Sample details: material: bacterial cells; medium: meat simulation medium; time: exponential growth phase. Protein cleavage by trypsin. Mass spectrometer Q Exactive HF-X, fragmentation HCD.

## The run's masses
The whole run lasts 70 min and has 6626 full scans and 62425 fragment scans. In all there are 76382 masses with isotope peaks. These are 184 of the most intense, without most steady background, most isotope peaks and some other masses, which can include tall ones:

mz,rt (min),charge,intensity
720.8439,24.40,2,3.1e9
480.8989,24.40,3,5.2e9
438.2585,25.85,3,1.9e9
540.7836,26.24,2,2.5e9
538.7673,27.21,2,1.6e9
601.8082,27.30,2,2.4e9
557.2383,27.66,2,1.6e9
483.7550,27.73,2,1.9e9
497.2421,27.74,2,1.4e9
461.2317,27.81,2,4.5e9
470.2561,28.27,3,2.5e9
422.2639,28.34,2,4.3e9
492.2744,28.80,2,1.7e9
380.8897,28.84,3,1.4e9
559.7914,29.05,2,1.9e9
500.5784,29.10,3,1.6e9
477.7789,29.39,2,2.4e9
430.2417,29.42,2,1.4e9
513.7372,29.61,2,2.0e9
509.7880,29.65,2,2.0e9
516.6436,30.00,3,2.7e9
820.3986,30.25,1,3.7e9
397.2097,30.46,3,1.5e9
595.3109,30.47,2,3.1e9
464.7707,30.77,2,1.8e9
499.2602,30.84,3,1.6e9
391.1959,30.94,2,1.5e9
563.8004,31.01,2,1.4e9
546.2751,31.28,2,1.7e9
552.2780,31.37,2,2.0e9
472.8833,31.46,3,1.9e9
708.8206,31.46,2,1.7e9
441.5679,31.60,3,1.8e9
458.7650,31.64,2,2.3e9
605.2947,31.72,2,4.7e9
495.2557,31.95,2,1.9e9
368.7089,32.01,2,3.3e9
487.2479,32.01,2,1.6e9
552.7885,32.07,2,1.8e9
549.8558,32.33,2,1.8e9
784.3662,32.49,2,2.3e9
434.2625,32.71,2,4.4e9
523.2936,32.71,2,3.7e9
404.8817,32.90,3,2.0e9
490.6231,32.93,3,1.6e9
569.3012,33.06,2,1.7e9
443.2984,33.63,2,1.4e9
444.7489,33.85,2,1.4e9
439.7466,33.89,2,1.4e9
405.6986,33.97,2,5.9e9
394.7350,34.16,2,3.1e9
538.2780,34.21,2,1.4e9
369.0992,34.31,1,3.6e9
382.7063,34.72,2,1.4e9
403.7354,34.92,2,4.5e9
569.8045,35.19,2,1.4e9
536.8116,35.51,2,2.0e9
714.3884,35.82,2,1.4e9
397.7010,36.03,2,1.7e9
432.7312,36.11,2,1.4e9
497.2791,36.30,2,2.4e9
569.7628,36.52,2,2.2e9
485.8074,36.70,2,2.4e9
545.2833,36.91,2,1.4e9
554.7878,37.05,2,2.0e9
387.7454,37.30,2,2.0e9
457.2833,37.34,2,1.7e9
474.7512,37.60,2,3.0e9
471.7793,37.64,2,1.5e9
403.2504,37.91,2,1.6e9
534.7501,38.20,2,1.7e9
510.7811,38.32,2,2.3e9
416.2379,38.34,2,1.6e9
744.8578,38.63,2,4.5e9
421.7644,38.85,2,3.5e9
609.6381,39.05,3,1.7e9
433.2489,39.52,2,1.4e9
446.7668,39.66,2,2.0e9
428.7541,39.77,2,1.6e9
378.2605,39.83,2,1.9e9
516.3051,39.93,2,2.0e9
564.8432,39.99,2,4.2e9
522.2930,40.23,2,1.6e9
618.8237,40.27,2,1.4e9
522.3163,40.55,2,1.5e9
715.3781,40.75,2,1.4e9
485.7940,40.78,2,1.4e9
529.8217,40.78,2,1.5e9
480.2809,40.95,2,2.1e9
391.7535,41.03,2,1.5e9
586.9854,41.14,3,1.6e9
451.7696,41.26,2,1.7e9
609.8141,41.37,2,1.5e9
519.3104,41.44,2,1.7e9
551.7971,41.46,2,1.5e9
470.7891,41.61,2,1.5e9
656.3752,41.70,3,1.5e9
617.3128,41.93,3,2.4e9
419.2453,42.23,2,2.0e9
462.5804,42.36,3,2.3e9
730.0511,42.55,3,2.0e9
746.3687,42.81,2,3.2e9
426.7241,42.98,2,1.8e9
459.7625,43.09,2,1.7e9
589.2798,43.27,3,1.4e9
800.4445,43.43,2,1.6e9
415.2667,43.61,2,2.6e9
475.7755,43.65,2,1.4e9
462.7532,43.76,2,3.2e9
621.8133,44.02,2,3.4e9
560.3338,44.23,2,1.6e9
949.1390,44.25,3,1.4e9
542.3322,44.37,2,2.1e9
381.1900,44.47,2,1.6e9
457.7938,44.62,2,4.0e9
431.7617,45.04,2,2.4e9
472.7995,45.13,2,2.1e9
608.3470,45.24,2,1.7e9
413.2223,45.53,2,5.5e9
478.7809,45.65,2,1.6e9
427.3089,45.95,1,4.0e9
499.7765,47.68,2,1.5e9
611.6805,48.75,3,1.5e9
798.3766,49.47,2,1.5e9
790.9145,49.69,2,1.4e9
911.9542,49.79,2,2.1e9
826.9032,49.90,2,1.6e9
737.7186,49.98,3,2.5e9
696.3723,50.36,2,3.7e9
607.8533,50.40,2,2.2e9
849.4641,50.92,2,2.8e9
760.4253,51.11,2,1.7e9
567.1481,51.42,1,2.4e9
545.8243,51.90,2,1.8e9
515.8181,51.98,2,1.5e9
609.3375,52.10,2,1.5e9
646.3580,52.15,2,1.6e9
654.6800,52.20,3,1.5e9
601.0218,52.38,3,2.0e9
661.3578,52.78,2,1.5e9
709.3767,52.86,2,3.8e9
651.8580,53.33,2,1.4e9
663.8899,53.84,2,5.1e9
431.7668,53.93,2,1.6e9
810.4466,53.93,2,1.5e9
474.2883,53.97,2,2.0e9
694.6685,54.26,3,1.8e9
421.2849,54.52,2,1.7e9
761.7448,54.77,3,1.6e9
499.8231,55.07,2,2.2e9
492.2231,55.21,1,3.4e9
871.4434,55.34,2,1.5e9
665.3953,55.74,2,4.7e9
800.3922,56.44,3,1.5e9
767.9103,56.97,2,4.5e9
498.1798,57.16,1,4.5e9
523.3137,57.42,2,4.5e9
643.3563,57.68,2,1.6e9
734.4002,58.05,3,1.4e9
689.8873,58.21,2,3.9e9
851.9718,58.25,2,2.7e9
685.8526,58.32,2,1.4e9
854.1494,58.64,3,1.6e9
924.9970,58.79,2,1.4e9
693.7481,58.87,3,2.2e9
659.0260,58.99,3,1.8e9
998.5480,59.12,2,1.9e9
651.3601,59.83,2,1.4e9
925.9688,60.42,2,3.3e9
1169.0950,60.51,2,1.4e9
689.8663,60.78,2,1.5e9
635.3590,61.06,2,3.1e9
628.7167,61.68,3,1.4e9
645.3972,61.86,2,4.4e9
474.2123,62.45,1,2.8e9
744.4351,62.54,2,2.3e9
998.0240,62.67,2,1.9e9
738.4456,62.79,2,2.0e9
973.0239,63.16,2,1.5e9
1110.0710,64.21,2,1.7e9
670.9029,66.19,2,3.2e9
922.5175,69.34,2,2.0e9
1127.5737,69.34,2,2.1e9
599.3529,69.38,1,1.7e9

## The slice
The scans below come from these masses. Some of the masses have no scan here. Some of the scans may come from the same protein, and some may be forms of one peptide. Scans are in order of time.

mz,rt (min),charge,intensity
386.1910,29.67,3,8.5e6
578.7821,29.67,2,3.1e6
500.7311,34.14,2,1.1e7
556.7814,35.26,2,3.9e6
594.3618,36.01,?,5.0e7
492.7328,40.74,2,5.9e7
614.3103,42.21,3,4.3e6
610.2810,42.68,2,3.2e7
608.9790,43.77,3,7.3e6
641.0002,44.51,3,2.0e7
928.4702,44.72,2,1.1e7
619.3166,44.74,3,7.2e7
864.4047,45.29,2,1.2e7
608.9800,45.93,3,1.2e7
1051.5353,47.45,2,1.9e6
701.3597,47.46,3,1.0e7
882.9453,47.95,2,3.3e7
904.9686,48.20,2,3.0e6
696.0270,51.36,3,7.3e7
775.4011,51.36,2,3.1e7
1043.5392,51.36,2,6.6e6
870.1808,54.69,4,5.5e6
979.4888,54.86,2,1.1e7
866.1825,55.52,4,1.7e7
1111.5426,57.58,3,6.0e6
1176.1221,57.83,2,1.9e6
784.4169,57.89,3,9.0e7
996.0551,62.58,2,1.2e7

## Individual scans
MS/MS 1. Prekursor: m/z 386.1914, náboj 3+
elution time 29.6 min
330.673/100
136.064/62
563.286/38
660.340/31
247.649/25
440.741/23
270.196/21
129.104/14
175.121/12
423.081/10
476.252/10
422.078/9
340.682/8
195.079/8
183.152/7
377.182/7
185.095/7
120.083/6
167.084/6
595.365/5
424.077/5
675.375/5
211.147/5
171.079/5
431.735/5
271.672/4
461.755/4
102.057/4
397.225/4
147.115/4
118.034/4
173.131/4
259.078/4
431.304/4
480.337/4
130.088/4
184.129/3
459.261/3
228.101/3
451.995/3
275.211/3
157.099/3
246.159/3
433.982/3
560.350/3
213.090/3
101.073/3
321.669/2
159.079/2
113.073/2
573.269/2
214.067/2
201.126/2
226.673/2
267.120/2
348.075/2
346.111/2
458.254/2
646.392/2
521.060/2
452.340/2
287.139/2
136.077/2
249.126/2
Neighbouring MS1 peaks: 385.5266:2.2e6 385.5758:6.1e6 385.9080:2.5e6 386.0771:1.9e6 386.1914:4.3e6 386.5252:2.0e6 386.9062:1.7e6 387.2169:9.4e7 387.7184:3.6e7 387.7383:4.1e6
Ions assigned: 175.12 y1 +R, 247.65 y3^2 +YR, 340.68 y5^2 +AD, 397.23 y6^2 +L, 440.74 y7^2 +S, 431.74 y7-H2O^2, 213.09 b2-CH4SO, 259.08 b2-H2O, 346.11 b3-H2O, 102.06 a1, 136.08 imm(Y)
Match: EM[Oxidation]SLADYRR (98%)
Source protein: Isoleucine--tRNA ligase (ileS, A0AAW9KAK8)

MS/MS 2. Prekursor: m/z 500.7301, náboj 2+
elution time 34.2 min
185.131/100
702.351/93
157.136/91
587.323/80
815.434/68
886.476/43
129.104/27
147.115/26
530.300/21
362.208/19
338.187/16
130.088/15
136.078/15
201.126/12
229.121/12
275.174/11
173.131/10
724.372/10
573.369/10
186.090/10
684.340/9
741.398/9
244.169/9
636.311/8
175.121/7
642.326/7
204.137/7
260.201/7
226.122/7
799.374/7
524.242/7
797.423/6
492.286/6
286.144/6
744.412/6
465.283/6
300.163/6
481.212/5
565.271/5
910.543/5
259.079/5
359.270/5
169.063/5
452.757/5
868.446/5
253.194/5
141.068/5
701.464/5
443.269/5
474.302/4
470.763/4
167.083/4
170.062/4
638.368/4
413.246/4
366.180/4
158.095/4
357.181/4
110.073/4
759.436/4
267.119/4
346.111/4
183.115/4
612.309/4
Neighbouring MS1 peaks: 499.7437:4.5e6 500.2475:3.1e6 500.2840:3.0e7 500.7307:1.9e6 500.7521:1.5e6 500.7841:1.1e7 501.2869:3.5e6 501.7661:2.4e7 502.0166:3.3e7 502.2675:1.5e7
Ions assigned: 175.12 y1 +R, 338.19 y2 +Y, 524.24 y4 +AD, 724.37 y6 +SL, 158.10 y1-NH3, 259.08 b2-H2O, 346.11 b3-H2O, 136.08 imm(Y)
Match: EM[Oxidation]SLADYR (90%)
Source protein: Isoleucine--tRNA ligase (ileS, A0AAW9KAK8)

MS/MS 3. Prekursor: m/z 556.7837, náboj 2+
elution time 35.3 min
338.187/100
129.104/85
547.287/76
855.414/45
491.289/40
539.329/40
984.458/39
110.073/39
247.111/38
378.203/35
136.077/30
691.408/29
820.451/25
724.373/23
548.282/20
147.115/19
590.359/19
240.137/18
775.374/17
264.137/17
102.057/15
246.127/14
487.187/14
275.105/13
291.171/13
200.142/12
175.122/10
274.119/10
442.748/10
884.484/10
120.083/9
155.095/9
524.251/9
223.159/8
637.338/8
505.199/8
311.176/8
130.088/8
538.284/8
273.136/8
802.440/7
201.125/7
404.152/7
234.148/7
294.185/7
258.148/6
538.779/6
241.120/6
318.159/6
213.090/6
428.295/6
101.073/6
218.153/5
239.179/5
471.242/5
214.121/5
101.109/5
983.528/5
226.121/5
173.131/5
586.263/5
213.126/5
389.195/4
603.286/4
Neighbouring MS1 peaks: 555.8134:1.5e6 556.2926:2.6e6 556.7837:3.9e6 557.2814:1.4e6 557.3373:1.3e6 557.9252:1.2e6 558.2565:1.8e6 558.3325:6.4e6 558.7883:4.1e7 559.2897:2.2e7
Compared with scan 2, this peptide measures about 112.11 Da heavier. Shared peaks include that scan's y1, y2, y4 and y6.
Ions assigned: 175.12 y1 +R, 338.19 y2 +Y, 524.25 y4 +AD, 637.34 y5 +L, 724.37 y6 +S, 855.41 y7 +M, 984.46 y8 +E, 258.15 b2 +KE, 389.20 b3 +M, 775.37 b7, 240.14 b2-H2O, 241.12 b2-NH3, 101.11 a1, 102.06 imm(E), 136.08 imm(Y)
Match: KEMSLADYR (99%)
Source protein: Isoleucine--tRNA ligase (ileS, A0AAW9KAK8)
Another precursor seems to contribute: QYETVLSGSK, charge 2, m/z 556.29; its peaks: 147.12 y1, 234.15 y2, 291.17 y3, 378.20 y4, 491.29 y5, 590.36 y6, 691.41 y7, 820.45 y8

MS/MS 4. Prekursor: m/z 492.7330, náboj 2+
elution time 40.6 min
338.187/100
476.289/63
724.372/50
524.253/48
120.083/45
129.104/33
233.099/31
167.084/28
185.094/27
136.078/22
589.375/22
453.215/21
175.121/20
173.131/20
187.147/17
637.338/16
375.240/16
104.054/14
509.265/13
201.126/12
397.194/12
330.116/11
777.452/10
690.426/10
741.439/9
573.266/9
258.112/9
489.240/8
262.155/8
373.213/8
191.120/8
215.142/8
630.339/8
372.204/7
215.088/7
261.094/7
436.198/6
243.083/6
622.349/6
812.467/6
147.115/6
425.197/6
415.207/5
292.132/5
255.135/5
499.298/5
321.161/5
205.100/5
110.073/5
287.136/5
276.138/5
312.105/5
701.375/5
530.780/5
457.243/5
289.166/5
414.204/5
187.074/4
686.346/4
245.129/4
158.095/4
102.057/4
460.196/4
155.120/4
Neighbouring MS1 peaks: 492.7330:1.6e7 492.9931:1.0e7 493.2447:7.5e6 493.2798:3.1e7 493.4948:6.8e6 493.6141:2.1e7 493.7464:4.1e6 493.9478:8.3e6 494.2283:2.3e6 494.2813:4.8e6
Against scan 2, this peptide measures about 15.99 Da lighter. Recurring here: scan 2's y1, y2, y4 and y6.
Ions assigned: 175.12 y1 +R, 338.19 y2 +Y, 453.22 y3 +D, 524.25 y4 +A, 637.34 y5 +L, 724.37 y6 +S, 261.09 b2 +EM, 158.10 y1-NH3, 321.16 y2-NH3, 243.08 b2-H2O, 330.12 b3-H2O, 102.06 a1, 233.10 a2, 173.13 internal-SL-CO, 187.07 internal-AD, 201.13 internal-SL, 104.05 imm(M), 136.08 imm(Y)
Match: EMSLADYR (99%)
Source protein: Isoleucine--tRNA ligase (ileS, A0AAW9KAK8)
Another precursor seems to contribute: IKDAAMASTITLSR, charge 3, m/z 493.28; its peaks: 262.16 y2, 375.24 y3, 476.29 y4, 589.38 y5, 630.34 b6, 690.43 y6, 701.38 b7, 777.45 y7

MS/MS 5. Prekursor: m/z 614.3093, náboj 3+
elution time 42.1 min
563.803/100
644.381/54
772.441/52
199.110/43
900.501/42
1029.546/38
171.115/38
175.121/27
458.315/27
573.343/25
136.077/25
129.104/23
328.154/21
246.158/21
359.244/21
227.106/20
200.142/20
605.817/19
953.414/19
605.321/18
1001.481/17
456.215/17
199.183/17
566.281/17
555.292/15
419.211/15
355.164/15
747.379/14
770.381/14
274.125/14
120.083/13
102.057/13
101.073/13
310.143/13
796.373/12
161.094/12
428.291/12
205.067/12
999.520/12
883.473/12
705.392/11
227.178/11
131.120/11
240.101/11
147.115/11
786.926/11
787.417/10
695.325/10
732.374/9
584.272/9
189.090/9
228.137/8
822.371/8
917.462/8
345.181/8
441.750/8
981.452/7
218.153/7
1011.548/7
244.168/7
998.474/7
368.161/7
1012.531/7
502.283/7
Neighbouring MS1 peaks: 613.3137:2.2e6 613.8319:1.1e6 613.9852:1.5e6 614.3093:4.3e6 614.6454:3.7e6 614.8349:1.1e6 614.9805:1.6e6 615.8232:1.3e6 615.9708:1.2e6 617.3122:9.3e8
Ions assigned: 175.12 y1 +R, 419.21 y3 +PM[Oxidation], 566.28 y4 +F, 695.33 y5 +E, 796.37 y6 +T, 981.45 y8 +GQ, 747.38 b6, 502.28 y4-CH4SO, 732.37 y6-CH4SO, 917.46 y8-CH4SO, 101.07 imm(Q), 102.06 imm(E), 120.08 imm(F)
Match: M[Oxidation]KETLQLGQTEFPM[Oxidation]R (90%)
Source protein: Isoleucine--tRNA ligase (ileS, A0AAW9KAK8)

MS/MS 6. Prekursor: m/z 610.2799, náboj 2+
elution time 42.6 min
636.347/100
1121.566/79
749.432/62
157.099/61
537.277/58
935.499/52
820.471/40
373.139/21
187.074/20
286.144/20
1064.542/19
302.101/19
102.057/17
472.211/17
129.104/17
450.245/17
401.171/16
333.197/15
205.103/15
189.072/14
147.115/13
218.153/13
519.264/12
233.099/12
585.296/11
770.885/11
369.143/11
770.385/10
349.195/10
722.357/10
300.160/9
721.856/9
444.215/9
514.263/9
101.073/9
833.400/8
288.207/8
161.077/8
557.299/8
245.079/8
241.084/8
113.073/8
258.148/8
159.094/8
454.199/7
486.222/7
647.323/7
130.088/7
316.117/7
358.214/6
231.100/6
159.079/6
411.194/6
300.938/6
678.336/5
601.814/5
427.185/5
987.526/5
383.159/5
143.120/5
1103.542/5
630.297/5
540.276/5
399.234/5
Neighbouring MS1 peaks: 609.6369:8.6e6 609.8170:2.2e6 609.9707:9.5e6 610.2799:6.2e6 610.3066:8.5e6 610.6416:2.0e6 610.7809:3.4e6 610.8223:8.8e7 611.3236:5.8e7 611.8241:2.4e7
Ions assigned: 147.12 y1 +K, 333.20 y2 +W, 519.26 y4 +AD, 647.32 y5 +Q, 833.40 y6 +W, 129.10 y1-H2O, 130.09 y1-NH3, 630.30 y5-NH3, 241.08 b2-H2O, 369.14 b3-H2O, 102.06 a1, 231.10 a2, 101.07 imm(Q), 159.09 imm(W)
Match: EEQWQADWK (90%)
Source protein: Isoleucine--tRNA ligase (ileS, A0AAW9KAK8)
Another precursor seems to contribute: VGEDAIVSTMAK, charge 2, m/z 610.82; its peaks: 157.10 b2, 218.15 y2, 286.14 b3, 349.20 y3, 401.17 b4, 450.25 y4, 472.21 b5, 537.28 y5, 585.30 b6, 636.35 y6, 749.43 y7, 820.47 y8, 935.50 y9, 1064.54 y10, 1121.57 y11

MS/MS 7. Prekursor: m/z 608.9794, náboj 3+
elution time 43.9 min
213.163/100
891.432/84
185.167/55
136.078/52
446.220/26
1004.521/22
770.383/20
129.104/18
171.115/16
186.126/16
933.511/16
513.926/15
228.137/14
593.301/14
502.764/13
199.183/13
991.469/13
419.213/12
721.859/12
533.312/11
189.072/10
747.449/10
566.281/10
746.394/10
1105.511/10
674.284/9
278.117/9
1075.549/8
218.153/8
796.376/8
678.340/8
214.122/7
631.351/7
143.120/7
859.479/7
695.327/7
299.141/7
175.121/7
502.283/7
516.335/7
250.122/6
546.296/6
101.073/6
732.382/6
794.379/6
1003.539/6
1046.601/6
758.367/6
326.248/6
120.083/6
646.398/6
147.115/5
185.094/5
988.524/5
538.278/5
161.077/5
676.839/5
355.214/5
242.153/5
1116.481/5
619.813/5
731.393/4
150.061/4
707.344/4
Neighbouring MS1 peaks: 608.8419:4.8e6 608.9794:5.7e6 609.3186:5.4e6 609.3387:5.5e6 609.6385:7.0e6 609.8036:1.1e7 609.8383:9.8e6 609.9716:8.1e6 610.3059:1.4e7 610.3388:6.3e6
Against scan 5, the neutral mass is about 15.99 Da lighter. Recurring here: scan 5's y1, y3, y4, y5 and y6.
Ions assigned: 175.12 y1 +R, 419.21 y3 +PM[Oxidation], 566.28 y4 +F, 695.33 y5 +E, 796.38 y6 +T, 355.21 y3-CH4SO, 502.28 y4-CH4SO, 732.38 y6-CH4SO, 101.07 imm(Q), 120.08 imm(F)
Match: MKETLQLGQTEFPM[Oxidation]R (90%)
Source protein: Isoleucine--tRNA ligase (ileS, A0AAW9KAK8)
Another precursor seems to contribute: IVIPSNPYDAK, charge 2, m/z 608.84; its peaks: 147.12 y1, 213.16 b2, 218.15 y2, 326.25 b3, 593.30 y5, 707.34 y6, 794.38 y7, 891.43 y8, 1004.52 y9

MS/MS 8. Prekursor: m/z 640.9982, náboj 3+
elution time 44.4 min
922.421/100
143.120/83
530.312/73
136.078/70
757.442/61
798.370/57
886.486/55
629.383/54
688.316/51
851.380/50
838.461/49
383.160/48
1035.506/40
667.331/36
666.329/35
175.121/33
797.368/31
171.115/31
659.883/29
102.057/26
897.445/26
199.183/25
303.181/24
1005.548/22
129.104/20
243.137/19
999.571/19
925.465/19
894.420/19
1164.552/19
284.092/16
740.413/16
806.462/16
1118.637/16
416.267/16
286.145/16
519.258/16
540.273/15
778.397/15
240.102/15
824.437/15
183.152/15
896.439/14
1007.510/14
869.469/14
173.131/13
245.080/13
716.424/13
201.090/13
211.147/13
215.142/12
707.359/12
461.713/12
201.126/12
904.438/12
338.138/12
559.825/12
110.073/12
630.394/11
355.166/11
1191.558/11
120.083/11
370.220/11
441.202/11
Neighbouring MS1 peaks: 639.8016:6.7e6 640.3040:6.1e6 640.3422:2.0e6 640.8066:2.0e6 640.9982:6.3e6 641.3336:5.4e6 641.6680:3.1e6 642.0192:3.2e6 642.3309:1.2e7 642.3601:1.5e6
Ions assigned: 175.12 y1 +R, 303.18 y2 +Q, 416.27 y3 +I, 530.31 y4 +N, 629.38 y5 +V, 757.44 y6 +Q, 886.49 y7 +E, 999.57 y8 +L, 688.32 b5, 851.38 b6 +Y, 922.42 b7 +A, 461.71 b7^2, 1035.51 b8 +L, 1164.55 b9 +E, 740.41 y6-NH3, 894.42 a7, 1007.51 a8, 215.14 internal-LE-CO, 243.14 internal-LE, 102.06 imm(E), 136.08 imm(Y)
Match: RLC[Carbamidomethyl]EEYALEQVNIQR (99%)
Source protein: Isoleucine--tRNA ligase (ileS, A0AAW9KAK8)

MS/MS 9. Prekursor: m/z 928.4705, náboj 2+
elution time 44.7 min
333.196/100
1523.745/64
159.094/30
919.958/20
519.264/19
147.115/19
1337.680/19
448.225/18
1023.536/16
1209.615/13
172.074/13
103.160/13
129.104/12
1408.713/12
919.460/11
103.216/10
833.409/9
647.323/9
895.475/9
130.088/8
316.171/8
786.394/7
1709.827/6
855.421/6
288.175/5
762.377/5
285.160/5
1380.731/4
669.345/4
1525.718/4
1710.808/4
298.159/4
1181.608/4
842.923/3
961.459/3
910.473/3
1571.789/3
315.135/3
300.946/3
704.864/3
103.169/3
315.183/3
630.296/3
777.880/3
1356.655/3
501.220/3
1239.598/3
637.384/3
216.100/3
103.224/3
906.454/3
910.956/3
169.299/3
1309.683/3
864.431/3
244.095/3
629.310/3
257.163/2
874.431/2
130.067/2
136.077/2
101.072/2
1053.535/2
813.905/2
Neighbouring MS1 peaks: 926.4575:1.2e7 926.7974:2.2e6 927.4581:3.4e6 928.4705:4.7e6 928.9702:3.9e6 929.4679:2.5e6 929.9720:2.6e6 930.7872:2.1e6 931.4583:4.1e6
Against scan 6, this peptide measures about 636.38 Da heavier. Recurring here: scan 6's y1, y2, y4, y5 and y6.
Ions assigned: 147.12 y1 +K, 333.20 y2 +W, 448.23 y3 +D, 519.26 y4 +A, 647.32 y5 +Q, 833.41 y6 +W, 961.46 y7 +Q, 1571.79 y12, 786.39 y12^2, 172.07 b2 +GN, 285.16 b3 +L, 637.38 b6 +PVR, 895.48 b8 +EE, 1023.54 b9 +Q, 1209.62 b10 +W, 1337.68 b11 +Q, 669.35 b11^2, 1408.71 b12 +A, 704.86 b12^2, 1523.75 b13 +D, 762.38 b13^2, 1709.83 b14 +W, 855.42 b14^2, 129.10 y1-H2O, 130.09 y1-NH3, 315.18 y2-H2O, 316.17 y2-NH3, 629.31 y5-H2O, 630.30 y5-NH3, 777.88 y12-NH3^2, 257.16 a3, 1309.68 a11, 919.46 parent-H2O^2, 919.96 parent-NH3^2, 315.14 internal-QAD, 501.22 internal-WQAD, 101.07 imm(Q), 159.09 imm(W)
Match: GNLPVREEQWQADWK (99%)
Source protein: Isoleucine--tRNA ligase (ileS, A0AAW9KAK8)

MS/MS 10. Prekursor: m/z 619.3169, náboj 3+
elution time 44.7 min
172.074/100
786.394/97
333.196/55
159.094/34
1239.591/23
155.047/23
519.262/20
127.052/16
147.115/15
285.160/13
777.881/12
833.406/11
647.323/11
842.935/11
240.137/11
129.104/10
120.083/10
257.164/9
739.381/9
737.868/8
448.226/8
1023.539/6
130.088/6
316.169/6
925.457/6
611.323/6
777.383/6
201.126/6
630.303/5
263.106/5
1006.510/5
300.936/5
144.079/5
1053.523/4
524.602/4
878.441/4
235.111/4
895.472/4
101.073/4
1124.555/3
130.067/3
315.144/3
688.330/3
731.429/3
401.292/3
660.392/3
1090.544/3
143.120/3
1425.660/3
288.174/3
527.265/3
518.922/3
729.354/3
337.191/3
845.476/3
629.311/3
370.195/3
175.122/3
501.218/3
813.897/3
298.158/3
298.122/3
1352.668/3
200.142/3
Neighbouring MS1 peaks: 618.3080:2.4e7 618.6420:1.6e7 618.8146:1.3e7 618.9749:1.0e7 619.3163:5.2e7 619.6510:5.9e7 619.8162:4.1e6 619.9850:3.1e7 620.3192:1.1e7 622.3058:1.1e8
Same neutral mass as scan 9, at another charge and at about the same time. Shared peaks include scan 9's b9, y1, y2, y3, y4, y5, y6 and y12^2.
Ions assigned: 147.12 y1 +K, 333.20 y2 +W, 448.23 y3 +D, 519.26 y4 +A, 647.32 y5 +Q, 833.41 y6 +W, 688.33 y10^2, 737.87 y11^2 +V, 786.39 y12^2 +P, 524.60 y12^3, 842.94 y13^2 +L, 172.07 b2 +GN, 285.16 b3 +L, 895.47 b8, 1023.54 b9 +Q, 129.10 y1-H2O, 130.09 y1-NH3, 316.17 y2-NH3, 629.31 y5-H2O, 630.30 y5-NH3, 729.35 y11-NH3^2, 777.38 y12-H2O^2, 777.88 y12-NH3^2, 155.05 b2-NH3, 878.44 b8-NH3, 1006.51 b9-NH3, 144.08 a2, 257.16 a3, 501.22 internal-WQAD, 611.32 internal-PVREE, 739.38 internal-PVREEQ, 101.07 imm(Q), 159.09 imm(W)
Match: GNLPVREEQWQADWK (99%)
Source protein: Isoleucine--tRNA ligase (ileS, A0AAW9KAK8)
Another precursor seems to contribute: FDENAC[Carbamidomethyl]VIIR, charge 2, m/z 618.81; its peaks: 175.12 y1, 263.11 b2, 401.29 y3, 660.39 y5, 731.43 y6, 845.48 y7

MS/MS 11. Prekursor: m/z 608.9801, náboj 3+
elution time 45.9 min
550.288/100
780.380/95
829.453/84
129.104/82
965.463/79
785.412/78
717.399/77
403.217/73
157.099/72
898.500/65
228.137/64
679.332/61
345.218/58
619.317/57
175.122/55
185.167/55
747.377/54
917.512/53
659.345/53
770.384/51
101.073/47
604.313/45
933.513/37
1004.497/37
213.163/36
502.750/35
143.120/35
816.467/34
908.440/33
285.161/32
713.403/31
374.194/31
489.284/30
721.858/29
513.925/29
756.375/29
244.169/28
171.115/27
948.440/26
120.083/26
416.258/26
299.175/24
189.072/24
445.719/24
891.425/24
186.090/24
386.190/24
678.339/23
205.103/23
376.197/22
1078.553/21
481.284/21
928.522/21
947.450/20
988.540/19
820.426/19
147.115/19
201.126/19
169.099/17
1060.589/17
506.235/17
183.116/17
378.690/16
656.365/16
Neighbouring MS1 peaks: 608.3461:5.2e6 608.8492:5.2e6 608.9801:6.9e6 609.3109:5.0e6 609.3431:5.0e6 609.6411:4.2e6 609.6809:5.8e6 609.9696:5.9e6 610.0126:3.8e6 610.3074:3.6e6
Relative to scan 5, this peptide measures about 15.99 Da lighter. Shared peaks include that scan's b6 and y1. Shifted by that mass: that scan's y3 to 403.22, y4 to 550.29, y5 to 679.33, y6 to 780.38, y8 to 965.46.
Ions assigned: 175.12 y1 +R, 403.22 y3 +PM, 550.29 y4 +F, 679.33 y5 +E, 780.38 y6 +T, 908.44 y7 +Q, 965.46 y8 +G, 1078.55 y9 +L, 506.24 b4, 619.32 b5 +L, 747.38 b6 +Q, 374.19 b6^2, 386.19 y3-NH3, 445.72 y7-H2O^2, 947.45 y8-H2O, 948.44 y8-NH3, 101.07 imm(Q), 120.08 imm(F)
Match: M[Oxidation]KETLQLGQTEFPMR (99%)
Source protein: Isoleucine--tRNA ligase (ileS, A0AAW9KAK8)
Another precursor seems to contribute: GVAATVIDISNR, charge 2, m/z 608.35; its peaks: 157.10 b2, 228.14 b3, 299.18 b4, 376.20 y3, 489.28 y4, 604.31 y5, 717.40 y6, 816.47 y7, 917.51 y8

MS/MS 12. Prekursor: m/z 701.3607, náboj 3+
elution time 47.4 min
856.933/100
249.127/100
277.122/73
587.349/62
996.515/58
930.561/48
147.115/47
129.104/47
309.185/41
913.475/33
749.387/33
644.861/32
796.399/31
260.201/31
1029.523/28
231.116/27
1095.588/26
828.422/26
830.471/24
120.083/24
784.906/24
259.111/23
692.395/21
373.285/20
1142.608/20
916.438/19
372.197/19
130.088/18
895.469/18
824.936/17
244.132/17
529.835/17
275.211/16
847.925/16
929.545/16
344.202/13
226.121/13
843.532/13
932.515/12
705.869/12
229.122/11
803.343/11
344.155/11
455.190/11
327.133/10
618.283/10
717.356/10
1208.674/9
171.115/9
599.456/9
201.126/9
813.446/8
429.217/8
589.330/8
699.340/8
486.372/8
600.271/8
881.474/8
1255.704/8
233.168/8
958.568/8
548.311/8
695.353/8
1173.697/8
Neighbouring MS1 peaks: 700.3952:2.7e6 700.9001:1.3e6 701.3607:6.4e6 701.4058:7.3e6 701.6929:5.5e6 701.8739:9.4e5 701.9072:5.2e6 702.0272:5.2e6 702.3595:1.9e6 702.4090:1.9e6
Ions assigned: 147.12 y1 +K, 275.21 y2 +K, 548.31 y5 +TGD, 796.40 y7 +TM[Oxidation], 895.47 y8 +V, 996.52 y9 +T, 1095.59 y10 +V, 1208.67 y11 +L, 705.87 y13^2 +SD, 749.39 y14^2 +S, 784.91 y15^2 +A, 828.42 y16^2 +S, 856.93 y17^2 +G, 913.48 y18^2 +I, 277.12 b2 +EF, 129.10 y1-H2O, 130.09 y1-NH3, 932.52 y9-CH4SO, 824.94 y17-CH4SO^2, 847.93 y17-H2O^2, 881.47 y18-CH4SO^2, 259.11 b2-H2O, 372.20 b3-H2O, 429.22 b4-H2O, 249.13 a2, 695.35 parent-H2O^3, 171.12 internal-IG, 201.13 internal-VT, 244.13 internal-DK, 120.08 imm(F)
Match: EFIGSASSDLVTVTM[Oxidation]TGDKK (99%)
Source protein: Nucleoid-associated protein RAK27_12075 (RAK27_12075, A0AAW9K6Q2)
Another precursor seems to contribute: IDDKSEDIILLK, charge 2, m/z 701.40; its peaks: 229.12 b2, 260.20 y2, 373.29 y3, 486.37 y4, 599.46 y5, 843.53 y7, 916.44 b8, 930.56 y8, 1029.52 b9, 1142.61 b10

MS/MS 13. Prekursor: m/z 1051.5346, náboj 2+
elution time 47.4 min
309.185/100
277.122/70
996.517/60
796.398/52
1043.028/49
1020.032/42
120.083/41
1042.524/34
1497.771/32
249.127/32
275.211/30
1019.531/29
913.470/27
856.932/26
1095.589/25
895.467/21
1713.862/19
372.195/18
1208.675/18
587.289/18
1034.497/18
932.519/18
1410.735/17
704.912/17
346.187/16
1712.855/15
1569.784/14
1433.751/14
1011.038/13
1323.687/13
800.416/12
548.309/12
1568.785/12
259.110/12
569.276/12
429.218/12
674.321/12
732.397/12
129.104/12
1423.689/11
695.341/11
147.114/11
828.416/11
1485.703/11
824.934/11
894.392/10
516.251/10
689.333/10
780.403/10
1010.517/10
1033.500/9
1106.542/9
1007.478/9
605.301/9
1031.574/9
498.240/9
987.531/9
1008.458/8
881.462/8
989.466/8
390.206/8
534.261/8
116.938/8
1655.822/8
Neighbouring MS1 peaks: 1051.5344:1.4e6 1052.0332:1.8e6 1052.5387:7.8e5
The same neutral mass as scan 12, at another charge and at about the same time. The peaks in common include that scan's y7, y8, y9, y10, y11, y16^2, y17^2 and y18^2.
Ions assigned: 147.11 y1 +K, 275.21 y2 +K, 548.31 y5 +TGD, 695.34 y6 +M[Oxidation], 796.40 y7 +T, 895.47 y8 +V, 996.52 y9 +T, 1095.59 y10 +V, 1208.68 y11 +L, 1323.69 y12 +D, 1410.74 y13 +S, 1497.77 y14 +S, 1568.79 y15 +A, 1655.82 y16 +S, 828.42 y16^2, 1712.86 y17 +G, 856.93 y17^2, 913.47 y18^2 +I, 277.12 b2 +EF, 390.21 b3 +I, 534.26 b5 +GS, 605.30 b6 +A, 894.39 b9 +SSD, 1007.48 b10 +L, 1106.54 b11 +V, 129.10 y1-H2O, 732.40 y7-CH4SO, 932.52 y9-CH4SO, 824.93 y17-CH4SO^2, 259.11 b2-H2O, 372.20 b3-H2O, 429.22 b4-H2O, 516.25 b5-H2O, 587.29 b6-H2O, 674.32 b7-H2O, 989.47 b10-H2O, 249.13 a2, 1019.53 parent-CH4SO^2, 1042.52 parent-H2O^2, 1043.03 parent-NH3^2, 120.08 imm(F), 1020.03 parent-CH4SO^2 M+1, 1569.78 y15 M+1, 1713.86 y17 M+1
Match: EFIGSASSDLVTVTM[Oxidation]TGDKK (99%)
Source protein: Nucleoid-associated protein RAK27_12075 (RAK27_12075, A0AAW9K6Q2)

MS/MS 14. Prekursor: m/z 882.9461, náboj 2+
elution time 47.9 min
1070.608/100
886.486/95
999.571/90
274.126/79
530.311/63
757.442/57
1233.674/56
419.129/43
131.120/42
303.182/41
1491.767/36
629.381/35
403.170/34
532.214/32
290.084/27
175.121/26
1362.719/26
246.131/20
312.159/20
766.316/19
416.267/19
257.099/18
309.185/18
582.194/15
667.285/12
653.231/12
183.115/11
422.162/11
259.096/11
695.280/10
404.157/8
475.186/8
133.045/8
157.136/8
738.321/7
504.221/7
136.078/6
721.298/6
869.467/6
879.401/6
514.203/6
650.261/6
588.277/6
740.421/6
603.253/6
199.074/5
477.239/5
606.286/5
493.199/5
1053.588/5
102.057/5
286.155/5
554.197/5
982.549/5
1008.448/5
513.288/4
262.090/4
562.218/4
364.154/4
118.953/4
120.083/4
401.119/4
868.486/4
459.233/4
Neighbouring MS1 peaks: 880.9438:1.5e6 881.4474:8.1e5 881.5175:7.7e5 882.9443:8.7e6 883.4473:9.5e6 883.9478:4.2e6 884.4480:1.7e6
Compared with scan 8, the neutral mass is about 156.10 Da lighter. Recurring here: scan 8's y1, y2, y3, y4, y5, y6, y7 and y8. Moved by the same mass: scan 8's b5 to 532.21 (b4 here), b6 to 695.28 (b5 here), b7 to 766.32 (b6 here), b8 to 879.40 (b7 here), b9 to 1008.45 (b8 here).
Ions assigned: 175.12 y1 +R, 303.18 y2 +Q, 416.27 y3 +I, 530.31 y4 +N, 629.38 y5 +V, 757.44 y6 +Q, 886.49 y7 +E, 999.57 y8 +L, 1070.61 y9 +A, 1233.67 y10 +Y, 1362.72 y11 +E, 1491.77 y12 +E, 274.13 b2 +LC[Carbamidomethyl], 403.17 b3 +E, 532.21 b4 +E, 695.28 b5 +Y, 766.32 b6 +A, 879.40 b7 +L, 1008.45 b8 +E, 286.16 y2-NH3, 513.29 y4-NH3, 740.42 y6-NH3, 869.47 y7-NH3, 982.55 y8-NH3, 1053.59 y9-NH3, 514.20 b4-H2O, 246.13 a2, 504.22 a4, 667.29 a5, 738.32 a6, 259.10 internal-EE, 262.09 internal-C[Carbamidomethyl]E-CO, 290.08 internal-C[Carbamidomethyl]E, 364.15 internal-EYA, 401.12 internal-C[Carbamidomethyl]EE-H2O, 419.13 internal-C[Carbamidomethyl]EE, 422.16 internal-EEY, 477.24 internal-EYAL, 493.20 internal-EEYA, 582.19 internal-C[Carbamidomethyl]EEY, 102.06 imm(E), 133.05 imm(C(cam)), 136.08 imm(Y)
Match: LC[Carbamidomethyl]EEYALEQVNIQR (99%)
Source protein: Isoleucine--tRNA ligase (ileS, A0AAW9KAK8)

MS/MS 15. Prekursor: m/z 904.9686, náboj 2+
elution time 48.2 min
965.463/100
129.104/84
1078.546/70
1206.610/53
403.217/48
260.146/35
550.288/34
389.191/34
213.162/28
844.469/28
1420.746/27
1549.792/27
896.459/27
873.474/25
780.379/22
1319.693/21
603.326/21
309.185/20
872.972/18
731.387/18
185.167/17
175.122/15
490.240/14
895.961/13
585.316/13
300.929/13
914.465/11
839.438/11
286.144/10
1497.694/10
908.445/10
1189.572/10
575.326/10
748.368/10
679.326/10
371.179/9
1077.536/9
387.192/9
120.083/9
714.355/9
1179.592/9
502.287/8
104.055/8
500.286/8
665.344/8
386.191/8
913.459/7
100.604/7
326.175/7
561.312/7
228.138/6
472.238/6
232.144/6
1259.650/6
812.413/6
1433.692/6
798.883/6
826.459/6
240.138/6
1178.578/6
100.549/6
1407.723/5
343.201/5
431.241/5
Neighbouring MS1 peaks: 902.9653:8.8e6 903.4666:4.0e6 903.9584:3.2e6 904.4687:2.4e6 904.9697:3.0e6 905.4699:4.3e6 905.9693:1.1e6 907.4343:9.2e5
Relative to scan 7, this peptide measures about 15.99 Da lighter. Recurring here: that scan's y1. Shifted by that mass: scan 7's y3 to 403.22, y4 to 550.29, y5 to 679.33, y6 to 780.38.
Ions assigned: 175.12 y1 +R, 403.22 y3 +PM, 550.29 y4 +F, 679.33 y5 +E, 780.38 y6 +T, 908.45 y7 +Q, 965.46 y8 +G, 1078.55 y9 +L, 1206.61 y10 +Q, 1319.69 y11 +L, 1420.75 y12 +T, 1549.79 y13 +E, 839.44 y14^2 +K, 260.15 b2 +MK, 389.19 b3 +E, 490.24 b4 +T, 603.33 b5 +L, 731.39 b6 +Q, 844.47 b7 +L, 1259.65 b11, 386.19 y3-NH3, 1189.57 y10-NH3, 371.18 b3-H2O, 585.32 b5-H2O, 714.36 b6-NH3, 826.46 b7-H2O, 575.33 a5, 895.96 parent-H2O^2, 896.46 parent-NH3^2, 343.20 internal-TLQ, 104.06 imm(M), 120.08 imm(F)
Match: MKETLQLGQTEFPMR (99%)
Source protein: Isoleucine--tRNA ligase (ileS, A0AAW9KAK8)
Another precursor seems to contribute: VLVGGGM[Oxidation]TYTFYAAQGR, charge 2, m/z 903.96; its peaks: 213.16 b2, 232.14 y2, 431.24 y4, 665.34 y6, 812.41 y7, 913.46 y8

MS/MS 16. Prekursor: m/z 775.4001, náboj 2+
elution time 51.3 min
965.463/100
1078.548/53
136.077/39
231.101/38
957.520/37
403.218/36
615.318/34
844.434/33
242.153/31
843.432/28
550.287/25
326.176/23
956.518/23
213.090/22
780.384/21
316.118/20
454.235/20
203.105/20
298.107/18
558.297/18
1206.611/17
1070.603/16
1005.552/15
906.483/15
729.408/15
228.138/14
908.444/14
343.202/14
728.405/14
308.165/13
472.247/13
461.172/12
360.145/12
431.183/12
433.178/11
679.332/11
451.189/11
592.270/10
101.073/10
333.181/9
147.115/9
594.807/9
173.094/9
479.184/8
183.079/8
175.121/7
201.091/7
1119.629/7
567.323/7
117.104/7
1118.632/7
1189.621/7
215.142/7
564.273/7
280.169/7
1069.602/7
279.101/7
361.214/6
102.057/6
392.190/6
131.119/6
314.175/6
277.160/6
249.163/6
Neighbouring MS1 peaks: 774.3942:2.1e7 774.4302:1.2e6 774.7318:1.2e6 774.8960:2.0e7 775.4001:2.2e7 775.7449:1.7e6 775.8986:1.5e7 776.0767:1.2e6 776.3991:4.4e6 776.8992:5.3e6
Against scan 15, this peptide measures about 259.14 Da lighter. Shared peaks include that scan's y3, y4, y5, y6, y7, y8, y9 and y10. Moved by the same mass: scan 15's b4 to 231.10 (b2 here), b6 to 472.25 (b4 here).
Ions assigned: 175.12 y1 +R, 403.22 y3 +PM, 550.29 y4 +F, 679.33 y5 +E, 780.38 y6 +T, 908.44 y7 +Q, 965.46 y8 +G, 1078.55 y9 +L, 1206.61 y10 +Q, 231.10 b2 +ET, 472.25 b4 +LQ, 594.81 y10-H2O^2, 213.09 b2-H2O, 326.18 b3-H2O, 454.24 b4-H2O, 567.32 b5-H2O, 102.06 a1, 203.11 a2, 215.14 internal-TL, 242.15 internal-LQ, 343.20 internal-TLQ, 101.07 imm(Q)
Match: ETLQLGQTEFPMR (99%)
Source protein: Isoleucine--tRNA ligase (ileS, A0AAW9KAK8)
Another precursor seems to contribute: EADYLIDIGPGAGEK, charge 2, m/z 774.39; its peaks: 147.12 y1, 201.09 b2, 316.12 b3, 333.18 y3, 479.18 b4, 558.30 y6, 592.27 b5, 615.32 y7, 728.41 y8, 843.43 y9, 956.52 y10, 1069.60 y11

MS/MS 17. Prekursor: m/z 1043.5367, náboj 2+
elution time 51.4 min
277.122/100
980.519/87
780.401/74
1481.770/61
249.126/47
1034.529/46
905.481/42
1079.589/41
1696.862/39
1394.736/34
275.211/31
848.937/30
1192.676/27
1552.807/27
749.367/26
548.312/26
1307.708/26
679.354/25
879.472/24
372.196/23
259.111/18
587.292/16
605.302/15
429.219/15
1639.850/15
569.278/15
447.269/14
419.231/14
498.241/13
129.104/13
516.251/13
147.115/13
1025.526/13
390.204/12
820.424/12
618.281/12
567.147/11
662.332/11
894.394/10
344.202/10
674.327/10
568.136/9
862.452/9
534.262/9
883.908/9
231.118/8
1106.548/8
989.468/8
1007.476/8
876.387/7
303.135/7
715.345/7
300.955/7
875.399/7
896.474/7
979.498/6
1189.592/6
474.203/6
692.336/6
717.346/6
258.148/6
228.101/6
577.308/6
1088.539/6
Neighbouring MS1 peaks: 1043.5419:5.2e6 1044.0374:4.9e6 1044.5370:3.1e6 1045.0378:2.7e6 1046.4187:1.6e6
Relative to scan 13, the neutral mass is about 16.00 Da lighter. Shared peaks include that scan's b5, b6, b9, b10, b11, y1, y2 and y5. Shifted by that mass: scan 13's y6 to 679.35, y7 to 780.40, y8 to 879.47, y9 to 980.52, y10 to 1079.59.
Ions assigned: 147.12 y1 +K, 275.21 y2 +K, 548.31 y5 +TGD, 679.35 y6 +M, 780.40 y7 +T, 879.47 y8 +V, 980.52 y9 +T, 1079.59 y10 +V, 1192.68 y11 +L, 1307.71 y12 +D, 1394.74 y13 +S, 1481.77 y14 +S, 1552.81 y15 +A, 1639.85 y16 +S, 820.42 y16^2, 1696.86 y17 +G, 848.94 y17^2, 905.48 y18^2 +I, 277.12 b2 +EF, 390.20 b3 +I, 534.26 b5 +GS, 605.30 b6 +A, 692.34 b7 +S, 894.39 b9 +SD, 1007.48 b10 +L, 1106.55 b11 +V, 129.10 y1-H2O, 662.33 y6-NH3, 862.45 y8-NH3, 896.47 y18-H2O^2, 259.11 b2-H2O, 372.20 b3-H2O, 429.22 b4-H2O, 516.25 b5-H2O, 587.29 b6-H2O, 674.33 b7-H2O, 876.39 b9-H2O, 989.47 b10-H2O, 1088.54 b11-H2O, 1189.59 b12-H2O, 249.13 a2, 577.31 a6, 1034.53 parent-H2O^2, 258.15 internal-IGS, 303.14 internal-GSAS
Match: EFIGSASSDLVTVTMTGDKK (99%)
Source protein: Nucleoid-associated protein RAK27_12075 (RAK27_12075, A0AAW9K6Q2)

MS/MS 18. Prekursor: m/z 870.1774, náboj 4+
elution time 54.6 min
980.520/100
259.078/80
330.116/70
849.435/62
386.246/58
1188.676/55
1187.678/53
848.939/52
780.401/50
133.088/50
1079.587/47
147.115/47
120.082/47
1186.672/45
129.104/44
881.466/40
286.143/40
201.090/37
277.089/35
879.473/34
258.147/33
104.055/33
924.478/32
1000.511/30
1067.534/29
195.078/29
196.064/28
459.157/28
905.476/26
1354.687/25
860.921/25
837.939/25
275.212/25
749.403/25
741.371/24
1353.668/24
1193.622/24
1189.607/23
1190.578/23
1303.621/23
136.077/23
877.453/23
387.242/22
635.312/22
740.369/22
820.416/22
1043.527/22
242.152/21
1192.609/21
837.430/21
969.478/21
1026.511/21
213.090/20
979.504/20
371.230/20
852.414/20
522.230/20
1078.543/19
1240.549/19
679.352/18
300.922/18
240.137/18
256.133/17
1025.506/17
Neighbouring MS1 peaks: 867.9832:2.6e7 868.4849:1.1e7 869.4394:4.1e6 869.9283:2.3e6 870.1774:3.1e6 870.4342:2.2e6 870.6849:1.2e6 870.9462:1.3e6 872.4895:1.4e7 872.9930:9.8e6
Ions assigned: 147.12 y1 +K, 275.21 y2 +K, 679.35 y6, 780.40 y7 +T, 879.47 y8 +V, 980.52 y9 +T, 1079.59 y10 +V, 820.42 y16^2, 848.94 y17^2 +G, 905.48 y18^2 +I, 1043.53 y20^2 +EF, 1000.51 y28^3, 277.09 b2 +EM[Oxidation], 129.10 y1-H2O, 213.09 b2-CH4SO, 259.08 b2-H2O, 330.12 b3-H2O, 459.16 b4-H2O, 240.14 internal-IGS-H2O, 258.15 internal-IGS, 104.06 imm(M), 120.08 imm(F), 849.44 y17^2 M+1
Match: EM[Oxidation]AETQEALNEKEFIGSASSDLVTVTMTGDKK selected as M+2 (40%); or EM[Oxidation]AETQEALN[Deamidated]EKEFIGSASSDLVTVTMTGDKK selected as M+1 (35%); or EM[Oxidation]AETQ[Deamidated]EALNEKEFIGSASSDLVTVTMTGDKK selected as M+1 (10%)
Source protein: Nucleoid-associated protein RAK27_12075 (RAK27_12075, A0AAW9K6Q2)

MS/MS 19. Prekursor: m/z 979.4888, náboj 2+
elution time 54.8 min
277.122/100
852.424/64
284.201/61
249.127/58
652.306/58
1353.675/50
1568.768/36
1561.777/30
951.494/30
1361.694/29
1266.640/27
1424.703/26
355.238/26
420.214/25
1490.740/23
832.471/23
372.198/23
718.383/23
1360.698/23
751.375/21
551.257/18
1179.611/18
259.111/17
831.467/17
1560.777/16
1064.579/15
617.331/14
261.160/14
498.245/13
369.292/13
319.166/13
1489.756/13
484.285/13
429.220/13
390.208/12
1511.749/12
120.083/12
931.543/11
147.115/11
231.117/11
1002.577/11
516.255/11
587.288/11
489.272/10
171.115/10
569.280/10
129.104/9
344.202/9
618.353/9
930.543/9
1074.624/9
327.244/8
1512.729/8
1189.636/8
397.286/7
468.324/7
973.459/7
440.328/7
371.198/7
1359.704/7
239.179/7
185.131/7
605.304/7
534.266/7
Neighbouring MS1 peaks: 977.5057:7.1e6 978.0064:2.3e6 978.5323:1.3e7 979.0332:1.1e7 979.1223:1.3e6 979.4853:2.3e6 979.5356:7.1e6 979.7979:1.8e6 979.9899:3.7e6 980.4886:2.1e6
Against scan 17, this peptide measures about 128.10 Da lighter. Shared peaks include that scan's b2, b3, b5, b6 and y1. Shifted by that mass: scan 17's y5 to 420.21 (y4 here), y6 to 551.26 (y5 here), y7 to 652.31 (y6 here), y8 to 751.38 (y7 here), y9 to 852.42 (y8 here).
Ions assigned: 147.12 y1 +K, 319.17 y3 +GD, 420.21 y4 +T, 551.26 y5 +M, 652.31 y6 +T, 751.38 y7 +V, 852.42 y8 +T, 951.49 y9 +V, 1064.58 y10 +L, 1179.61 y11 +D, 1266.64 y12 +S, 1353.68 y13 +S, 1424.70 y14 +A, 1511.75 y15 +S, 1568.77 y16 +G, 277.12 b2 +EF, 390.21 b3 +I, 534.27 b5 +GS, 605.30 b6 +A, 129.10 y1-H2O, 259.11 b2-H2O, 372.20 b3-H2O, 429.22 b4-H2O, 516.26 b5-H2O, 587.29 b6-H2O, 249.13 a2, 120.08 imm(F)
Match: EFIGSASSDLVTVTMTGDK (99%)
Source protein: Nucleoid-associated protein RAK27_12075 (RAK27_12075, A0AAW9K6Q2)
Another precursor seems to contribute: LGIIAEGDDAAVITGADLNK, charge 2, m/z 978.53; its peaks: 171.12 b2, 261.16 y2, 284.20 b3, 397.29 b4, 468.32 b5, 489.27 y4, 617.33 y6, 718.38 y7, 831.47 y8, 930.54 y9

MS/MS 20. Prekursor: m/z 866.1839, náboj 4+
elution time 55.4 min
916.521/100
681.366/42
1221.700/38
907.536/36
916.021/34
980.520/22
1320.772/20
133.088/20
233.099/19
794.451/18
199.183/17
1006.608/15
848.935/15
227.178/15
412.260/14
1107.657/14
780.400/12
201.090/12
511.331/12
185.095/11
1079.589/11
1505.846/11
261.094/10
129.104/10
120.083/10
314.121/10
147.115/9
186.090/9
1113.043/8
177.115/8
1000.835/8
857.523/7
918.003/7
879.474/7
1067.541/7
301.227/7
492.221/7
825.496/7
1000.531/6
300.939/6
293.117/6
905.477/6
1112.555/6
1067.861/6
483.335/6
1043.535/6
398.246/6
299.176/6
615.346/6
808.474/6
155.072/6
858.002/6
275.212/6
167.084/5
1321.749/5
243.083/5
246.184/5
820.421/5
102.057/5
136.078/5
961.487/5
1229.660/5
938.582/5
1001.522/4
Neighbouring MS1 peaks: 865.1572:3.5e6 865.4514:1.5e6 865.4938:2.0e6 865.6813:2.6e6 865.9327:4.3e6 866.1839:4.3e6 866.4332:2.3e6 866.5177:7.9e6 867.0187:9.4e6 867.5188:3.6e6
Ions assigned: 147.12 y1 +K, 275.21 y2 +K, 780.40 y7, 879.47 y8 +V, 980.52 y9 +T, 1079.59 y10 +V, 820.42 y16^2, 848.94 y17^2 +G, 905.48 y18^2 +I, 1043.54 y20^2 +EF, 261.09 b2 +EM, 129.10 y1-H2O, 243.08 b2-H2O, 314.12 b3-H2O, 102.06 a1, 233.10 a2, 299.18 internal-ALN, 120.08 imm(F)
Match: EMAETQEALNEKEFIGSASSDLVTVTMTGDKK selected as M+2 (85%)
Source protein: Nucleoid-associated protein RAK27_12075 (RAK27_12075, A0AAW9K6Q2)

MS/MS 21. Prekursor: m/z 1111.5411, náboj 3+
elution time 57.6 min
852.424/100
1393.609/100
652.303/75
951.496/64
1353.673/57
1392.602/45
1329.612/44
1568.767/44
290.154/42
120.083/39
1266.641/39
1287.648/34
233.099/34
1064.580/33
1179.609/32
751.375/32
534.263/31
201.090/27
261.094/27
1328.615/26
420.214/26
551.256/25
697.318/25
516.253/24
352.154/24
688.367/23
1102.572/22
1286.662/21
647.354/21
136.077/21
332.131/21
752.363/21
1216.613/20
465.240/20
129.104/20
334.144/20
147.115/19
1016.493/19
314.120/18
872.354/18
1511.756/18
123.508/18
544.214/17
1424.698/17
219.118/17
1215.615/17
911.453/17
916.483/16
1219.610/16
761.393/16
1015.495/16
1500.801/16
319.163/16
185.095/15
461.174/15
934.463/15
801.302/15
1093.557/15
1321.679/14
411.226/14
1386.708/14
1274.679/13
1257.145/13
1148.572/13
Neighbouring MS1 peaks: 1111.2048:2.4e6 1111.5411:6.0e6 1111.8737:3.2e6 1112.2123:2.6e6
Ions assigned: 147.12 y1 +K, 319.16 y3 +GD, 420.21 y4 +T, 551.26 y5 +M, 652.30 y6 +T, 751.38 y7 +V, 852.42 y8 +T, 951.50 y9 +V, 1064.58 y10 +L, 1179.61 y11 +D, 1266.64 y12 +S, 1353.67 y13 +S, 1511.76 y15 +SA, 1568.77 y16 +G, 1257.15 y24^2, 261.09 b2 +EM, 332.13 b3 +A, 461.17 b4 +E, 129.10 y1-H2O, 934.46 y9-NH3, 314.12 b3-H2O, 544.21 b5-H2O, 872.35 b8-H2O, 233.10 a2, 201.09 internal-AE, 534.26 internal-EKEF, 120.08 imm(F)
Match: EMAETQEALNEKEFIGSASSDLVTVTMTGDK selected as M+1 (99%)
Source protein: Nucleoid-associated protein RAK27_12075 (RAK27_12075, A0AAW9K6Q2)

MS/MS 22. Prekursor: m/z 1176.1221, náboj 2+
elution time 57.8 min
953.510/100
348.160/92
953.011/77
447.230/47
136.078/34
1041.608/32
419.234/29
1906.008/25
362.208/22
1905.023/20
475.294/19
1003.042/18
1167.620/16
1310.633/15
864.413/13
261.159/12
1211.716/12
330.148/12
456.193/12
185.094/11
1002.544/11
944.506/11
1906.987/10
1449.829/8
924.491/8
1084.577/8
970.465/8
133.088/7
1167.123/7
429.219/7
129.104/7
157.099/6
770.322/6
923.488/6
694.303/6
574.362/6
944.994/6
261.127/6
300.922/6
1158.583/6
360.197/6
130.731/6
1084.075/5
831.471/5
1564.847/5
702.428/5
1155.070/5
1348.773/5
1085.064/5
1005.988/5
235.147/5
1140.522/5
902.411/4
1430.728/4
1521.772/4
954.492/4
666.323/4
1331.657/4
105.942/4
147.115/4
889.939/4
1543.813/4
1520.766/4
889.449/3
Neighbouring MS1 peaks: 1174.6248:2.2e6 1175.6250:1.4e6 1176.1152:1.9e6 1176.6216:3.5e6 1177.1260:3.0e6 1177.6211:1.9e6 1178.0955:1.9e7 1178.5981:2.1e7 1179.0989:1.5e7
Ions assigned: 147.12 y1 +K, 261.16 y2 +N, 362.21 y3 +T, 475.29 y4 +L, 574.36 y5 +V, 702.43 y6 +Q, 831.47 y7 +E, 1041.61 y9 +PI, 1211.72 y11 +GL, 1348.77 y12 +H, 1449.83 y13 +T, 1564.85 y14 +D, 1905.02 y17 +PGW, 953.01 y17^2, 1002.54 y18^2 +V, 1084.08 y19^2 +Y, 185.09 b2 +SP, 348.16 b3 +Y, 447.23 b4 +V, 902.41 b8, 1140.52 b10 +TH, 1310.63 b12 +GL, 1520.77 b14 +PI, 889.45 b16^2 +EQ, 129.10 y1-H2O, 330.15 b3-H2O, 429.22 b4-H2O, 157.10 a2, 419.23 a4, 1167.12 parent-H2O^2, 261.13 internal-PY, 360.20 internal-PYV, 456.19 internal-PGWD, 694.30 internal-PGWDTH, 136.08 imm(Y), 953.51 y17^2 M+1, 1003.04 y18^2 M+1, 1084.58 y19^2 M+1, 1167.62 parent-H2O^2 M+1, 1521.77 b14 M+1
Match: SPYVPGWDTHGLPIEQVLTNK (99%)
Source protein: Isoleucine--tRNA ligase (ileS, A0AAW9KAK8)

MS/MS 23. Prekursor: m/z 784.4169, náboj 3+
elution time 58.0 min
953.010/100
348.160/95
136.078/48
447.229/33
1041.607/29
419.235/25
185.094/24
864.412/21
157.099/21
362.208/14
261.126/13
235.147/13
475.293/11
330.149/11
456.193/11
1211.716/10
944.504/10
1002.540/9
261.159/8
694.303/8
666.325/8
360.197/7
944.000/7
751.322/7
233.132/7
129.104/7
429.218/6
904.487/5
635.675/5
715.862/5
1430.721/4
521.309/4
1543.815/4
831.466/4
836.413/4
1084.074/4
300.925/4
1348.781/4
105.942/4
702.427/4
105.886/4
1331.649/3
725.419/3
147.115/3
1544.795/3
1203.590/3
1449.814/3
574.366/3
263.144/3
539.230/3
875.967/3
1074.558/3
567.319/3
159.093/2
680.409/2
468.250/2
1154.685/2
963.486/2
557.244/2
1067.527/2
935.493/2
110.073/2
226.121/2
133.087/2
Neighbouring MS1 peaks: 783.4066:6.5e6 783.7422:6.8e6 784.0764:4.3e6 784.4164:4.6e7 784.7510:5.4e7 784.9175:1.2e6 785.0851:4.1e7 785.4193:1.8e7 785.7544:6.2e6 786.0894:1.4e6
Same neutral mass as scan 22, at another charge and at about the same time. Recurring here: that scan's y7, y9, y11, y12, y13, y17^2, y18^2 and y19^2.
Ions assigned: 147.12 y1 +K, 261.16 y2 +N, 362.21 y3 +T, 475.29 y4 +L, 574.37 y5 +V, 702.43 y6 +Q, 831.47 y7 +E, 1041.61 y9 +PI, 521.31 y9^2, 1154.69 y10 +L, 1211.72 y11 +G, 1348.78 y12 +H, 1449.81 y13 +T, 725.42 y13^2, 875.97 y15^2 +WD, 904.49 y16^2 +G, 953.01 y17^2 +P, 1002.54 y18^2 +V, 1084.07 y19^2 +Y, 185.09 b2 +SP, 348.16 b3 +Y, 447.23 b4 +V, 129.10 y1-H2O, 944.00 y17-H2O^2, 944.50 y17-NH3^2, 330.15 b3-H2O, 429.22 b4-H2O, 157.10 a2, 419.24 a4, 233.13 internal-PY-CO, 235.15 internal-YV-CO, 261.13 internal-PY, 263.14 internal-YV, 360.20 internal-PYV, 456.19 internal-PGWD, 468.25 internal-PIEQ, 557.24 internal-PGWDT, 567.32 internal-PIEQV, 680.41 internal-PIEQVL, 694.30 internal-PGWDTH, 110.07 imm(H), 136.08 imm(Y), 159.09 imm(W)
Match: SPYVPGWDTHGLPIEQVLTNK (99%)
Source protein: Isoleucine--tRNA ligase (ileS, A0AAW9KAK8)

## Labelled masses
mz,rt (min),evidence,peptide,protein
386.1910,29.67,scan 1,EM[Oxidation]SLADYRR,ileS
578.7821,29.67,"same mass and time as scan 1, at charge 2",EM[Oxidation]SLADYRR,ileS
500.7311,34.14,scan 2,EM[Oxidation]SLADYR,ileS
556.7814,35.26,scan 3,KEMSLADYR,ileS
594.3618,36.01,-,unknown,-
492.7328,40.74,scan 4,EMSLADYR,ileS
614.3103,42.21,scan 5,M[Oxidation]KETLQLGQTEFPM[Oxidation]R,ileS
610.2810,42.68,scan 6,EEQWQADWK,ileS
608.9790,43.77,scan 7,MKETLQLGQTEFPM[Oxidation]R,ileS
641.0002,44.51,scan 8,RLC[Carbamidomethyl]EEYALEQVNIQR,ileS
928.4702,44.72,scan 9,GNLPVREEQWQADWK,ileS
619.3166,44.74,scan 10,GNLPVREEQWQADWK,ileS
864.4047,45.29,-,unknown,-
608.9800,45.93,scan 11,M[Oxidation]KETLQLGQTEFPMR,ileS
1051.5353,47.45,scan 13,EFIGSASSDLVTVTM[Oxidation]TGDKK,Nucleoid-associated protein RAK27_12075 (A0AAW9K6Q2)
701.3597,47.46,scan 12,EFIGSASSDLVTVTM[Oxidation]TGDKK,Nucleoid-associated protein RAK27_12075 (A0AAW9K6Q2)
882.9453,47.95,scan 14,LC[Carbamidomethyl]EEYALEQVNIQR,ileS
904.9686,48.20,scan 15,MKETLQLGQTEFPMR,ileS
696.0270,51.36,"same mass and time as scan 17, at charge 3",EFIGSASSDLVTVTMTGDKK,Nucleoid-associated protein RAK27_12075 (A0AAW9K6Q2)
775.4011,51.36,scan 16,ETLQLGQTEFPMR,ileS
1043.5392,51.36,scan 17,EFIGSASSDLVTVTMTGDKK,Nucleoid-associated protein RAK27_12075 (A0AAW9K6Q2)
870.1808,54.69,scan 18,EM[Oxidation]AETQEALNEKEFIGSASSDLVTVTMTGDKK selected as M+2 (uncertain),Nucleoid-associated protein RAK27_12075 (A0AAW9K6Q2)
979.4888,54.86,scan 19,EFIGSASSDLVTVTMTGDK,Nucleoid-associated protein RAK27_12075 (A0AAW9K6Q2)
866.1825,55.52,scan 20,EMAETQEALNEKEFIGSASSDLVTVTMTGDKK selected as M+2,Nucleoid-associated protein RAK27_12075 (A0AAW9K6Q2)
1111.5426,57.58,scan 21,EMAETQEALNEKEFIGSASSDLVTVTMTGDK selected as M+1,Nucleoid-associated protein RAK27_12075 (A0AAW9K6Q2)
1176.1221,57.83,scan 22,SPYVPGWDTHGLPIEQVLTNK,ileS
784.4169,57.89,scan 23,SPYVPGWDTHGLPIEQVLTNK,ileS
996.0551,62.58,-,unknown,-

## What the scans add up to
- Scans 1, 2, 3, 4, 5, 6, 7, 8, 9, 10, 11, 14, 15, 16, 22 and 23: 10 peptides of Isoleucine--tRNA ligase (ileS, A0AAW9KAK8). These scans cover residues 3-32, 88-108 and 113-136 of its 927 residues.
- Scans 12, 13, 17, 18, 19, 20 and 21: 4 peptides of Nucleoid-associated protein RAK27_12075 (RAK27_12075, A0AAW9K6Q2). These scans cover residues 20-51 of its 103 residues.